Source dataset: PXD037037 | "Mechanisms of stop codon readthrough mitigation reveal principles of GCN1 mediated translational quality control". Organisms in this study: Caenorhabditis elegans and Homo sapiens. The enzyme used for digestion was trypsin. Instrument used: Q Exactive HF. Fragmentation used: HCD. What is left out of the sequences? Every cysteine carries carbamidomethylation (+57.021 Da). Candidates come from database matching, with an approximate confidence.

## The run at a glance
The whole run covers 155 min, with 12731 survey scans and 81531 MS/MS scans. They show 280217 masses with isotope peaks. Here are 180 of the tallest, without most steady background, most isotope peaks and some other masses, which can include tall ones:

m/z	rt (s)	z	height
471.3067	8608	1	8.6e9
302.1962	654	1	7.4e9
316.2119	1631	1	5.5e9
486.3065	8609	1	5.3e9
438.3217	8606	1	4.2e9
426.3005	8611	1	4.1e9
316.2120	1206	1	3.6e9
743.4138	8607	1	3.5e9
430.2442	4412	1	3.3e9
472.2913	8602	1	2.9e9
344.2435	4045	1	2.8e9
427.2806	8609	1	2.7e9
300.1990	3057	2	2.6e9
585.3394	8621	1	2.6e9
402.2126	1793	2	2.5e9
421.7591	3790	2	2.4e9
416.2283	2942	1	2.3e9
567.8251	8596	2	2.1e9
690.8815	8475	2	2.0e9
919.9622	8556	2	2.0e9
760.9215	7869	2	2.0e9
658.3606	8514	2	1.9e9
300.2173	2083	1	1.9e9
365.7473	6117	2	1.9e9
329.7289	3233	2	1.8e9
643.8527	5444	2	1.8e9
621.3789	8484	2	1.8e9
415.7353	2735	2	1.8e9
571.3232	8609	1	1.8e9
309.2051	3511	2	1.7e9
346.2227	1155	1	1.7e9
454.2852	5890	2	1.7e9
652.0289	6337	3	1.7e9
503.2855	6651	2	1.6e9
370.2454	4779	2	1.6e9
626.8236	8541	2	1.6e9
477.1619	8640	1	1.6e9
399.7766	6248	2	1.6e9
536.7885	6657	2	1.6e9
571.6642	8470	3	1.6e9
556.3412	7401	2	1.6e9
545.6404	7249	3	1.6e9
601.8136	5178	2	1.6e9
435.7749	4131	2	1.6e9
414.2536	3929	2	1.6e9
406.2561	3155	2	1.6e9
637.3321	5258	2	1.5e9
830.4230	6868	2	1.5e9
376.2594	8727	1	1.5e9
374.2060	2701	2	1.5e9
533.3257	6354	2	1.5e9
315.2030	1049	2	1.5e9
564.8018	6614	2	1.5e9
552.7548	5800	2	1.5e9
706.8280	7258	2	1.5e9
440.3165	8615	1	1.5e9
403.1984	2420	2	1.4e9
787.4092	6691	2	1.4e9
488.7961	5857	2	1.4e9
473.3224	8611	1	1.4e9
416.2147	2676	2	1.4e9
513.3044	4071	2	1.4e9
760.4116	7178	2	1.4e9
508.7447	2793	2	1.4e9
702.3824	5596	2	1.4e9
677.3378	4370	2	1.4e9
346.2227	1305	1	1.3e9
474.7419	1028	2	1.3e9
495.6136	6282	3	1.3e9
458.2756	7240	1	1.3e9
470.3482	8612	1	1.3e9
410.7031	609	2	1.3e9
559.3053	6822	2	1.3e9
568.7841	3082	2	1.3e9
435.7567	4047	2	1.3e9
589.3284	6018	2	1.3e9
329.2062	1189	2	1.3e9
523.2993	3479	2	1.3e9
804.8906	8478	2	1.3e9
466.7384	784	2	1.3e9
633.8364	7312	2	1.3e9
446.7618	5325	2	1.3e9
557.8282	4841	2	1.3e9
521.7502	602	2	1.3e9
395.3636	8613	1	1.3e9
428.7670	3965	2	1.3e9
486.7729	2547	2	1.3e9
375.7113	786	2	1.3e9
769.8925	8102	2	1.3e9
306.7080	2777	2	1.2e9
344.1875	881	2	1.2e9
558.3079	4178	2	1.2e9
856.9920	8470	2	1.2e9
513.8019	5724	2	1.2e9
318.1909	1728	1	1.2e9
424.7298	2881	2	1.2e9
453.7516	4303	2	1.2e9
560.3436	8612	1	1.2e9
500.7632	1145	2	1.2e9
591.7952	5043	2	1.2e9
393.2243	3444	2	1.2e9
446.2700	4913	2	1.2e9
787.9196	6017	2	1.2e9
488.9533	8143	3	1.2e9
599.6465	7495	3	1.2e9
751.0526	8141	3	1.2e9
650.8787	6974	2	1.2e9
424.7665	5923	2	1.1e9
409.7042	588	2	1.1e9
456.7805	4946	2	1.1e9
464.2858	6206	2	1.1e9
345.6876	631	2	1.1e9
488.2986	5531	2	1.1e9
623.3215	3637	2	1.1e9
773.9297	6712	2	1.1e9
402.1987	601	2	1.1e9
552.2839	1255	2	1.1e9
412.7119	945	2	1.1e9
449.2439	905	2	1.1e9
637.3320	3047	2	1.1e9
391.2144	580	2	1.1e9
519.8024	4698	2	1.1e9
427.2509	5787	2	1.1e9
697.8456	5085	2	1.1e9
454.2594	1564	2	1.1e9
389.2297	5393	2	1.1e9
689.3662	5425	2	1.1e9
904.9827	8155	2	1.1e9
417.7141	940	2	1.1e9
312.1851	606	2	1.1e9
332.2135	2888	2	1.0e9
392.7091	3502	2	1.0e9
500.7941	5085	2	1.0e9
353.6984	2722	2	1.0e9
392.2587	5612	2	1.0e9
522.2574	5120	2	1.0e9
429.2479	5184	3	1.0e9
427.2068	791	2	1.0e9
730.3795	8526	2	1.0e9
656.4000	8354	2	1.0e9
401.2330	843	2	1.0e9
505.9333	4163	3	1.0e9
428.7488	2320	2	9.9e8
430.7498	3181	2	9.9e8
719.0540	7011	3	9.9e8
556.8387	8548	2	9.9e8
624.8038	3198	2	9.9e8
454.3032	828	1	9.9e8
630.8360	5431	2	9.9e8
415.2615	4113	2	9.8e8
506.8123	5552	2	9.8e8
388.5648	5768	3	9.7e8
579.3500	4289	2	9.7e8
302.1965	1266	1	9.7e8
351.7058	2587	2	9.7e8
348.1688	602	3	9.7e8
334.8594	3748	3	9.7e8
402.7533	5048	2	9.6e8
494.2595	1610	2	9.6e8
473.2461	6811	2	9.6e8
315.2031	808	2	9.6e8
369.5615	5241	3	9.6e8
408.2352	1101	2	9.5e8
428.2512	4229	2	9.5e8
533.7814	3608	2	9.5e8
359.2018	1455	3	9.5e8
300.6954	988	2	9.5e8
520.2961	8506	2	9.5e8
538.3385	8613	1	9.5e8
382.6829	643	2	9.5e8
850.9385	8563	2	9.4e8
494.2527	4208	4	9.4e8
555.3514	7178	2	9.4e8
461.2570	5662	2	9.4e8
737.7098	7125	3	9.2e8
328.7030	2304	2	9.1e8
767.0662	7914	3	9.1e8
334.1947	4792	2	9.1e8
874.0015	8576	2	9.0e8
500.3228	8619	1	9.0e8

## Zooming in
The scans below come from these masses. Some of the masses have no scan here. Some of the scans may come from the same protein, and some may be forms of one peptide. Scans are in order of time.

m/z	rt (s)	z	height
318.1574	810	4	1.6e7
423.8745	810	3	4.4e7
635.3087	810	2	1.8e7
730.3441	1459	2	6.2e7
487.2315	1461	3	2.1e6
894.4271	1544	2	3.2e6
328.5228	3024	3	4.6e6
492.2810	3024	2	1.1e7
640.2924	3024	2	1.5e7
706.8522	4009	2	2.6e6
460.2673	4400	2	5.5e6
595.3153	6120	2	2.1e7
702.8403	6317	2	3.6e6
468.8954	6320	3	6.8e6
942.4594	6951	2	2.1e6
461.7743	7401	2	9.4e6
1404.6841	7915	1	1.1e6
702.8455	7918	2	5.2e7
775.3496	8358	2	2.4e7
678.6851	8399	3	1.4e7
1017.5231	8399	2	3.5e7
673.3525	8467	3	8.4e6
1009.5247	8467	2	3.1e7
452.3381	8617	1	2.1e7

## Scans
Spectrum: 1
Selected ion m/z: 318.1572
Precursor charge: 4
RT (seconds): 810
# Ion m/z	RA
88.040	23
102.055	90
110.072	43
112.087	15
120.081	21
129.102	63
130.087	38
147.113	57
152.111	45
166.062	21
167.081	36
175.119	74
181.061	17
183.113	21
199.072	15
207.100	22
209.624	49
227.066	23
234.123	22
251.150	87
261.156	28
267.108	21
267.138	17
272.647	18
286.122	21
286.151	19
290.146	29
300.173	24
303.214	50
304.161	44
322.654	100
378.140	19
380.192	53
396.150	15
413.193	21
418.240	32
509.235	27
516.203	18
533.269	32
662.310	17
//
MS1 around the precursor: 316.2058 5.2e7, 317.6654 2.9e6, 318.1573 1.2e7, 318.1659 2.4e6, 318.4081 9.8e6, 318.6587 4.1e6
First choice: LHEEVEDDRK [99%]
Interpreted peaks:
- 322.654: y5-H2O++
- 102.055: imm. E
- 251.150: b2
- 129.102: y1-H2O
- 147.113: y1
- 380.192: b3
- 303.214: y2
- 209.624: y3++
- 152.111: y2++
- 110.072: imm. H
- 130.087: y1-NH3
- 418.240: y3
- 533.269: y4
- 509.235: b4
- 88.040: imm. D
- 267.108: internal HE
- 378.140: internal HEE-H2O
- 516.203: internal EDDR
- 267.138: y4++
- 662.310: y5
- 396.150: internal HEE
- 112.087: imm. R-NH3

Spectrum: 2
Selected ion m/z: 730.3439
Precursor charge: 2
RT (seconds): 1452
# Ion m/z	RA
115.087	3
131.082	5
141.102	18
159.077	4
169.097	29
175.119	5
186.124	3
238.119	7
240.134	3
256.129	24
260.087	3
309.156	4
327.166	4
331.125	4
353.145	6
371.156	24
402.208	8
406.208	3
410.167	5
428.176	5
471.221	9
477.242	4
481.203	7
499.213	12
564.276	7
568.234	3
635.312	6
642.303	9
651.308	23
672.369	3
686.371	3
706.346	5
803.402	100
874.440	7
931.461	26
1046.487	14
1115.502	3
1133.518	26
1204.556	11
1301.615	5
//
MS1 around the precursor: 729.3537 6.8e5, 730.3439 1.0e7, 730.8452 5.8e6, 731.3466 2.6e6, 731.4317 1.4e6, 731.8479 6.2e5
First choice: SAPASDGAPAASAGSSR [99%]
Interpreted peaks:
- 803.402: y9
- 169.097: internal AP
- 1133.518: y13
- 931.461: y11
- 371.156: internal PASD
- 256.129: b3
- 651.308: y15++
- 141.102: internal AP-CO
- 1046.487: y12
- 499.213: internal PASDGA
- 1204.556: y14
- 642.303: y15-H2O++
- 402.208: y9++
- 874.440: y10
- 564.276: y6
- 238.119: b3-H2O
- 635.312: y7
- 131.082: a2
- 175.119: y1
- 428.176: internal PASDG
- 1301.615: y15
- 706.346: y8
- 327.166: b4
- 159.077: b2
- 309.156: b4-H2O
- 331.125: internal ASDG
- 477.242: y5
- 406.208: y4
- 568.234: b7-H2O
- 260.087: internal SDG
- 1115.502: y13-H2O
- 240.134: internal APA

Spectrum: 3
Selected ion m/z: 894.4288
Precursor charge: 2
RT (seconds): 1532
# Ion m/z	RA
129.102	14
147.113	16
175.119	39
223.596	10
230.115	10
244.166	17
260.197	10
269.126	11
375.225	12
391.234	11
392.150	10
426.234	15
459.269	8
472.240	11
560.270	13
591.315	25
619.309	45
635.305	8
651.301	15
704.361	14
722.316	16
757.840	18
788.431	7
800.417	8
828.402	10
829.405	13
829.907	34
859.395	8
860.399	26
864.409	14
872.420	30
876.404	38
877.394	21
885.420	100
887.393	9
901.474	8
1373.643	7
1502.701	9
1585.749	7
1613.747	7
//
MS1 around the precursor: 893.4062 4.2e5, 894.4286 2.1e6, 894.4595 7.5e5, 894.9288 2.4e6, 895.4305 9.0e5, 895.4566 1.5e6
First choice: ERETNQETFGHNAVR [99%]
Interpreted peaks:
- 885.420: parent-H2O++
- 175.119: y1
- 829.907: y14++
- 757.840: b13++
- 722.316: b12++
- 269.126: b2-NH3
- 1502.701: y13
- 887.393: b7
- 859.395: a7
- 800.417: y7
- 459.269: y4
- 901.474: y8
- 1613.747: b14
- 1585.749: a14
- 1373.643: y12

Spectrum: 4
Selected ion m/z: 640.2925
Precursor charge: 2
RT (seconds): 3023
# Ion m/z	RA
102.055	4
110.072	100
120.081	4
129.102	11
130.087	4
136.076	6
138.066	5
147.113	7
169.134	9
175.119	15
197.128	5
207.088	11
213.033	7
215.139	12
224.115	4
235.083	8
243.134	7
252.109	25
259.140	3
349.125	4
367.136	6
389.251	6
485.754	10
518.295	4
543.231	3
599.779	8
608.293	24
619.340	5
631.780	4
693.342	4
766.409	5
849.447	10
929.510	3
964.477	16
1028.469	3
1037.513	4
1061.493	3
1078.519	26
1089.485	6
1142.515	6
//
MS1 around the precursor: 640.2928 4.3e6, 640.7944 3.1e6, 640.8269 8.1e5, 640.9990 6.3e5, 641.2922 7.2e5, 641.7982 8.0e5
First choice: HNDM(ox)FTELTR [99%]
Interpreted peaks:
- 110.072: imm. H
- 1078.519: y9-CH4SO
- 252.109: b2
- 608.293: parent-CH4SO++
- 964.477: y8-CH4SO
- 175.119: y1
- 215.139: internal LT
- 849.447: y7-CH4SO
- 235.083: b2-NH3
- 243.134: internal EL
- 1142.515: y9
- 389.251: y3
- 367.136: b3
- 197.128: internal LT-H2O
- 766.409: y6
- 619.340: y5
- 349.125: b3-H2O
- 120.081: imm. F
- 518.295: y4
- 224.115: a2
- 102.055: imm. E
- 631.780: parent-NH3++
- 259.140: y2-NH3
- 1028.469: y8

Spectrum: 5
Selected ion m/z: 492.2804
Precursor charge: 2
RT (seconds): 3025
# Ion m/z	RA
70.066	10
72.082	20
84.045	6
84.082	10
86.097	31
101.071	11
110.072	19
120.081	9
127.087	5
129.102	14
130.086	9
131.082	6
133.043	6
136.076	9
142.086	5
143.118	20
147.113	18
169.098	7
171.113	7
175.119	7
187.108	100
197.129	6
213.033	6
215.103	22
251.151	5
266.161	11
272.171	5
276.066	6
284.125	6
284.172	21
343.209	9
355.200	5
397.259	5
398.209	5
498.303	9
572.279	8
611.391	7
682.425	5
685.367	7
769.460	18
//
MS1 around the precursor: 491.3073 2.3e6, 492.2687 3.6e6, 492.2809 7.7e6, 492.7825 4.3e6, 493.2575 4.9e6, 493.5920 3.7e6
First choice: DVSAITLHK [99%]
Interpreted peaks:
- 187.108: a2
- 86.097: imm. L/I
- 215.103: b2
- 284.172: y2
- 72.082: imm. V
- 110.072: imm. H
- 147.113: y1
- 769.460: y7
- 129.102: y1-H2O
- 266.161: y2-H2O
- 84.082: imm. K-NH3
- 130.086: y1-NH3
- 498.303: y4
- 611.391: y5
- 284.125: b3-H2O
- 397.259: y3
- 682.425: y6
- 251.151: internal LH

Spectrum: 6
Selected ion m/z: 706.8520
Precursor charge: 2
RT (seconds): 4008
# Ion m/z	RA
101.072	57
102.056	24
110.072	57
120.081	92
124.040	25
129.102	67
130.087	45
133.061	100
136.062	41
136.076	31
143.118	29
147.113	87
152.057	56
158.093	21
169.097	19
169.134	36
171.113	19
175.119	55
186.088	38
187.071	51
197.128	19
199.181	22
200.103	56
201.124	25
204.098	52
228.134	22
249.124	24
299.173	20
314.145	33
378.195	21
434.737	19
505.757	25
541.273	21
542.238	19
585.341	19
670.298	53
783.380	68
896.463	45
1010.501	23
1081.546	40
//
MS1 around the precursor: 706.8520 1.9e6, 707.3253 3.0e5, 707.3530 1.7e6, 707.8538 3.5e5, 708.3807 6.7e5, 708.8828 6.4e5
First choice: FQEHQLLNAQAN [99%]
Interpreted peaks:
- 133.061: y1
- 120.081: imm. F
- 783.380: b6
- 101.072: imm. Q
- 110.072: imm. H
- 200.103: internal AQ
- 670.298: b5
- 204.098: y2
- 187.071: y2-NH3
- 896.463: b7
- 1081.546: b9
- 186.088: y2-H2O
- 314.145: y3-H2O
- 505.757: b8++
- 102.056: imm. E
- 1010.501: b8
- 228.134: internal LN
- 541.273: b9++
- 299.173: internal LNA
- 542.238: b4

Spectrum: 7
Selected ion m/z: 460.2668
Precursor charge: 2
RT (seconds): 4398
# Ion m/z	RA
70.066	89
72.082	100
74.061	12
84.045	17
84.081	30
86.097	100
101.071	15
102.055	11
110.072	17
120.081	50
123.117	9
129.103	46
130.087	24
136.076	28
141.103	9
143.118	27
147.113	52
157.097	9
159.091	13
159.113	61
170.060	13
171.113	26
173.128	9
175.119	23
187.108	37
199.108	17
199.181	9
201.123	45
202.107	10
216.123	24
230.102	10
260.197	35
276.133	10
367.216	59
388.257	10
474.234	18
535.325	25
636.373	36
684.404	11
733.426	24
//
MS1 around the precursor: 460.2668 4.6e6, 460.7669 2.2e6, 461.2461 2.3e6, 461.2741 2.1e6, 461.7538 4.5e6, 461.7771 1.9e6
First choice: VSPTFQLK [99%]
Interpreted peaks:
- 86.097: imm. L/I
- 72.082: imm. V
- 70.066: imm. P
- 159.113: a2
- 367.216: y6++
- 147.113: y1
- 120.081: imm. F
- 129.103: y1-H2O
- 187.108: b2
- 636.373: y5
- 260.197: y2
- 84.081: imm. K-NH3
- 171.113: internal PT-CO
- 535.325: y4
- 130.087: y1-NH3
- 733.426: y6
- 474.234: internal PTFQ
- 199.108: internal PT
- 84.045: imm. Q-NH3
- 101.071: imm. Q
- 74.061: imm. T
- 276.133: internal FQ
- 388.257: y3

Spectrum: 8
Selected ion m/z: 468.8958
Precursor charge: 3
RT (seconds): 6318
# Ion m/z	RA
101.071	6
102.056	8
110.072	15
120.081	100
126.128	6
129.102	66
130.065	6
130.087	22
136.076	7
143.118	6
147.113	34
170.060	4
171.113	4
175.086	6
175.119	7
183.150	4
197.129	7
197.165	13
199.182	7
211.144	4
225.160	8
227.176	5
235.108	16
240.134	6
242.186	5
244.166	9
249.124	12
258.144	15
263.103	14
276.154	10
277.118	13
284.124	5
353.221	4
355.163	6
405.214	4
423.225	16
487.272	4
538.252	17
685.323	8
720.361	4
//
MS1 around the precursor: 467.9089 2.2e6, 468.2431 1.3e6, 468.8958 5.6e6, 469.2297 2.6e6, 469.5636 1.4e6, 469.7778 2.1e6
First choice: LKFESDFDFEK [99%]
Interpreted peaks:
- 120.081: imm. F
- 129.102: y1-H2O
- 147.113: y1
- 130.087: y1-NH3
- 538.252: y4
- 423.225: y3
- 235.108: internal DF-CO
- 258.144: y2-H2O
- 263.103: internal DF
- 277.118: internal FE
- 249.124: internal FE-CO
- 276.154: y2
- 685.323: y5
- 102.056: imm. E
- 225.160: b2-NH3
- 242.186: b2
- 720.361: b6
- 405.214: y3-H2O

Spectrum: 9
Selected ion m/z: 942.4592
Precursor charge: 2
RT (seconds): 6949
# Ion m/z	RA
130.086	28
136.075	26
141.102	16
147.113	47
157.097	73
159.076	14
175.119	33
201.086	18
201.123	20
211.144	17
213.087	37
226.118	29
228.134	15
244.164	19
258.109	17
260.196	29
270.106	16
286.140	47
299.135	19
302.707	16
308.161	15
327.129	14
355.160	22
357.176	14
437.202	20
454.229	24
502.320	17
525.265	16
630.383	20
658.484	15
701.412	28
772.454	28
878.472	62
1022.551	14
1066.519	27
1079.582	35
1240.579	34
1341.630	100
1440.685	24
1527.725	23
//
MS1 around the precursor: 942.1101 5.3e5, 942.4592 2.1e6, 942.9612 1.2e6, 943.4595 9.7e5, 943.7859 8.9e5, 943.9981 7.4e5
First choice: none found

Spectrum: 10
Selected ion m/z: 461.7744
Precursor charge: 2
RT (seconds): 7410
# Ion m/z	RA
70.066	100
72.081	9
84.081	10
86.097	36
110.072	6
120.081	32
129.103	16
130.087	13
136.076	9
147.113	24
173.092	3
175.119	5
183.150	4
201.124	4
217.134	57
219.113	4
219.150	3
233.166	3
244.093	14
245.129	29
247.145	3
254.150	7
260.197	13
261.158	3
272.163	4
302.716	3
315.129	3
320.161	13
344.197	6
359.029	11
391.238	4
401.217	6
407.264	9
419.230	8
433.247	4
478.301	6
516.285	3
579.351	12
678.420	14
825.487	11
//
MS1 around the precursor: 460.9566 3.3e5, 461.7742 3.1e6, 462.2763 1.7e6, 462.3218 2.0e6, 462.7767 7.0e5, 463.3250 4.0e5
First choice: PFVTAFLK [99%]
Interpreted peaks:
- 70.066: imm. P
- 217.134: a2
- 86.097: imm. L/I
- 120.081: imm. F
- 245.129: b2
- 147.113: y1
- 129.103: y1-H2O
- 678.420: y6
- 320.161: internal TAF
- 260.197: y2
- 130.087: y1-NH3
- 579.351: y5
- 825.487: y7
- 84.081: imm. K-NH3
- 72.081: imm. V
- 407.264: y3
- 419.230: internal FVTA
- 254.150: internal VTA-H2O
- 344.197: b3
- 478.301: y4
- 219.113: internal AF
- 272.163: internal VTA
- 433.247: internal TAFL
- 201.124: internal VT
- 516.285: b5
- 173.092: internal TA
- 233.166: internal FL-CO
- 247.145: internal FV
- 261.158: internal FL
- 219.150: internal FV-CO

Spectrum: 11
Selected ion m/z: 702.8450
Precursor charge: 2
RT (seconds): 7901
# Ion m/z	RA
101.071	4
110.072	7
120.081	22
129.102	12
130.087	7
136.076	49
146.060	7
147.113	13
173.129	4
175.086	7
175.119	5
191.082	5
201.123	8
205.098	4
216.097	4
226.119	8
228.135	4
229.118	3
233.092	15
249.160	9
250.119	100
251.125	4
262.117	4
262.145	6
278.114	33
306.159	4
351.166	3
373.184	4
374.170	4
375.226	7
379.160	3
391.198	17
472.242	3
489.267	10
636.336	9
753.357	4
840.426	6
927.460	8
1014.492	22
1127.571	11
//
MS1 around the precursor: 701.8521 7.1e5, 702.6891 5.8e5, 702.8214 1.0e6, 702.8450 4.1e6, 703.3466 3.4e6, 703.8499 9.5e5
First choice: NYISSGFFNLDK [99%]
Interpreted peaks:
- 250.119: a2
- 136.076: imm. Y
- 278.114: b2
- 120.081: imm. F
- 1014.492: y9
- 391.198: b3
- 147.113: y1
- 129.102: y1-H2O
- 1127.571: y10
- 489.267: y4
- 636.336: y5
- 927.460: y8
- 201.123: internal IS
- 130.087: y1-NH3
- 375.226: y3
- 840.426: y7
- 205.098: internal GF
- 228.135: internal NL
- 173.129: internal IS-CO
- 373.184: b3-H2O
- 374.170: b3-NH3
- 262.117: internal FN
- 229.118: internal LD
- 379.160: internal SSGF
- 472.242: y4-NH3

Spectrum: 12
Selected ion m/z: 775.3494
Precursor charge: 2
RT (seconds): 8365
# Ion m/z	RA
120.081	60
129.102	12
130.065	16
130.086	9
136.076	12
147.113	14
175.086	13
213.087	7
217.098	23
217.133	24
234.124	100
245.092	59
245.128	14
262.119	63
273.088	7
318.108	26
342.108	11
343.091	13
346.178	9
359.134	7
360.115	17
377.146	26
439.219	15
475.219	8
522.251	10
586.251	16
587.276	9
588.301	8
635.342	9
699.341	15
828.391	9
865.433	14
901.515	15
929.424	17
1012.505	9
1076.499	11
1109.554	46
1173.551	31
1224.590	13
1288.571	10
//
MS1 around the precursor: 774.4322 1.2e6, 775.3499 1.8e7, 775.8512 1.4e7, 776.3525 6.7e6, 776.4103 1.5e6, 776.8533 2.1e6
First choice: NFDPFTELM(ox)YEK [99%]
Interpreted peaks:
- 234.124: a2
- 262.119: b2
- 120.081: imm. F
- 245.092: b2-NH3
- 1109.554: y9-CH4SO
- 1173.551: y9
- 377.146: b3
- 217.133: internal PF-CO
- 929.424: y7
- 360.115: b3-NH3
- 586.251: y4
- 439.219: y3
- 699.341: y5
- 865.433: y7-CH4SO
- 147.113: y1
- 245.128: internal PF
- 136.076: imm. Y
- 129.102: y1-H2O
- 1076.499: y8
- 1288.571: y10
- 828.391: y6
- 130.086: y1-NH3
- 346.178: internal PFT
- 587.276: y9++
- 1012.505: y8-CH4SO
- 635.342: y5-CH4SO
- 475.219: internal PFTE
- 588.301: internal PFTEL
- 359.134: b3-H2O
- 213.087: internal DP

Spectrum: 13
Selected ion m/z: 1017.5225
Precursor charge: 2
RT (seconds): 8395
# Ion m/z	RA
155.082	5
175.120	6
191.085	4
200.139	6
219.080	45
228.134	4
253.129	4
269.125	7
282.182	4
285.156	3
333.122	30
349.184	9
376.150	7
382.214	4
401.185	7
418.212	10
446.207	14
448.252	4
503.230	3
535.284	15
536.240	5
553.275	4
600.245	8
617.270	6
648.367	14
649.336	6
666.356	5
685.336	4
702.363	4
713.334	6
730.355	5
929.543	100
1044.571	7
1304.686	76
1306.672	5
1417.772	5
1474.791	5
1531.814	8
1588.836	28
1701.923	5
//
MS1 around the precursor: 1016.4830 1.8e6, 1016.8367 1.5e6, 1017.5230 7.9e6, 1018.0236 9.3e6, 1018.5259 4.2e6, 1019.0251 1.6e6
First choice: M(ox)ANIGGGLPYDPAIISVSSR [99%]
Interpreted peaks:
- 929.543: y9
- 1304.686: y12
- 219.080: b2
- 333.122: b3
- 1588.836: y16
- 535.284: y5
- 648.367: y6
- 446.207: b4
- 418.212: a4
- 349.184: y3
- 1531.814: y15
- 600.245: b7-NH3
- 269.125: b3-CH4SO
- 1044.571: y10
- 376.150: internal PYD
- 713.334: b8-NH3
- 200.139: internal NI-CO
- 617.270: b7
- 175.120: y1
- 1474.791: y14
- 155.082: b2-CH4SO
- 730.355: b8
- 1417.772: y13
- 666.356: b8-CH4SO
- 1701.923: y17
- 191.085: a2
- 553.275: b7-CH4SO
- 282.182: internal PAI
- 702.363: a8
- 228.134: internal NI
- 448.252: y4
- 285.156: internal NIG
- 503.230: b5

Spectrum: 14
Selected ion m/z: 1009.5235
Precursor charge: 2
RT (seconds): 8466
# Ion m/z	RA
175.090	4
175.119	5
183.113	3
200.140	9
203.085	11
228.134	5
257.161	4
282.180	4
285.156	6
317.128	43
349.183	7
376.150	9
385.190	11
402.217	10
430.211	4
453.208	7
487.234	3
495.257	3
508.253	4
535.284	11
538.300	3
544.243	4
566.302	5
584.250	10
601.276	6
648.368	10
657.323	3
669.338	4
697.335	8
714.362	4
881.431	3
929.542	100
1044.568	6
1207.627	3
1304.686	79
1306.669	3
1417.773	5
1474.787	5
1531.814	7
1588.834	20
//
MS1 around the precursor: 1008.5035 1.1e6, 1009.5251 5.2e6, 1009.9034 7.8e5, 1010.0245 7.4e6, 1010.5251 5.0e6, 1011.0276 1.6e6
Against scan 13, this peptide measures about 16.00 Da lighter. Shared peaks include that scan's y6, y9, y10, y12, y13, y14, y15 and y16. Shifted by that mass: scan 13's b2 to 203.085, b3 to 317.128, b4 to 430.211, b5 to 487.234, b7 to 601.276.
First choice: MANIGGGLPYDPAIISVSSR [99%]
Interpreted peaks:
- 929.542: y9
- 1304.686: y12
- 317.128: b3
- 1588.834: y16
- 535.284: y5
- 203.085: b2
- 648.368: y6
- 584.250: b7-NH3
- 402.217: a4
- 200.140: internal NI-CO
- 376.150: internal PYD
- 697.335: b8-NH3
- 1531.814: y15
- 349.183: y3
- 1044.568: y10
- 601.276: b7
- 285.156: internal NIG
- 228.134: internal NI
- 1417.773: y13
- 175.119: y1
- 1474.787: y14
- 714.362: b8
- 430.211: b4
- 175.090: a2
- 544.243: internal PYDPA
- 282.180: internal PAI
- 1207.627: y11
- 657.323: internal PYDPAI
- 487.234: b5

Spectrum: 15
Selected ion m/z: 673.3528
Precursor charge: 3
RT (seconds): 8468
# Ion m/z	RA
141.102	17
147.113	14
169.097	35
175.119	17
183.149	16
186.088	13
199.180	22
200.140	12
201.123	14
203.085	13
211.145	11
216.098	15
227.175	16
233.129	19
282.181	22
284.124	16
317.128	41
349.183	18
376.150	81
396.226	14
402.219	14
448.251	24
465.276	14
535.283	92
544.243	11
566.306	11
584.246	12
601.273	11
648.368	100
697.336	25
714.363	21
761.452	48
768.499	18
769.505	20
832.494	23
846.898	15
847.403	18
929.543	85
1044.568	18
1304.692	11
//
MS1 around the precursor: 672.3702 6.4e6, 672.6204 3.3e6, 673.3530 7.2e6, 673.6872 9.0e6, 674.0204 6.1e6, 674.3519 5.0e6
The same neutral mass as scan 14, at another charge and at about the same time. The peaks in common include that scan's b8, y1, y3, y5, y6, y9, y10 and y12.
First choice: MANIGGGLPYDPAIISVSSR [99%]
Interpreted peaks:
- 648.368: y6
- 535.283: y5
- 929.543: y9
- 376.150: internal PYD
- 761.452: y7
- 317.128: b3
- 169.097: internal PA
- 697.336: b8-NH3
- 448.251: y4
- 832.494: y8
- 199.180: internal II-CO
- 282.181: internal PAI
- 714.363: b8
- 349.183: y3
- 1044.568: y10
- 141.102: internal PA-CO
- 175.119: y1
- 183.149: internal LP-CO
- 227.175: internal II
- 284.124: internal DPA
- 201.123: internal IS
- 465.276: y9++
- 186.088: internal AN
- 203.085: b2
- 584.246: b7-NH3
- 601.273: b7
- 1304.692: y12
- 211.145: internal LP
- 544.243: internal PYDPA

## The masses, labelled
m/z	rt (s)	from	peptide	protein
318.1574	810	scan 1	LHEEVEDDRK	dkc-1
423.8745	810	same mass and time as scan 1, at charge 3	LHEEVEDDRK	dkc-1
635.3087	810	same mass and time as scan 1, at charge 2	LHEEVEDDRK	dkc-1
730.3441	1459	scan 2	SAPASDGAPAASAGSSR	car-1
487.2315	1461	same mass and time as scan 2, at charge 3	SAPASDGAPAASAGSSR	car-1
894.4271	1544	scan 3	ERETNQETFGHNAVR	car-1
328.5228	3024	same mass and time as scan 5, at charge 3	DVSAITLHK	Store-operated calcium entry-associated regulatory factor (Q22254)
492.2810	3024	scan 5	DVSAITLHK	Store-operated calcium entry-associated regulatory factor (Q22254)
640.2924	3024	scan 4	HNDM(ox)FTELTR	adk-1
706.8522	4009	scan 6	FQEHQLLNAQAN	tin-9.1 (or a close relative)
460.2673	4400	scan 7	VSPTFQLK	Store-operated calcium entry-associated regulatory factor (Q22254)
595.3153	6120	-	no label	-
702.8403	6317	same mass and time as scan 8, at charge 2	LKFESDFDFEK	car-1
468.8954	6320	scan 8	LKFESDFDFEK	car-1
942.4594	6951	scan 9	no label	-
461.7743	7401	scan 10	PFVTAFLK	imp-2
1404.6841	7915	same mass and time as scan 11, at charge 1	NYISSGFFNLDK	dkc-1
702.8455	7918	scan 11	NYISSGFFNLDK	dkc-1
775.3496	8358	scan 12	NFDPFTELM(ox)YEK	gdh-1
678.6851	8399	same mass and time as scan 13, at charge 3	M(ox)ANIGGGLPYDPAIISVSSR	car-1
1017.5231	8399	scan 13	M(ox)ANIGGGLPYDPAIISVSSR	car-1
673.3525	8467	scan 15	MANIGGGLPYDPAIISVSSR	car-1
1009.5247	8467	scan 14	MANIGGGLPYDPAIISVSSR	car-1
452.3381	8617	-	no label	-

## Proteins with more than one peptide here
- Scans 1 and 11: 2 peptides of Putative H/ACA ribonucleoprotein complex subunit 4 (dkc-1, O17919). These scans cover residues 73-84 and 147-156 of its 445 residues.
- Scans 2, 3, 8, 13, 14 and 15: 4 peptides of Protein LSM14 homolog car-1 (car-1, Q9XW17). These scans cover residues 83-119, 184-194 and 259-273 of its 340 residues.
- Scans 5 and 7: 2 peptides of Store-operated calcium entry-associated regulatory factor (CELE_T06D8.9, Q22254). These scans cover residues 35-43 and 52-59 of its 316 residues.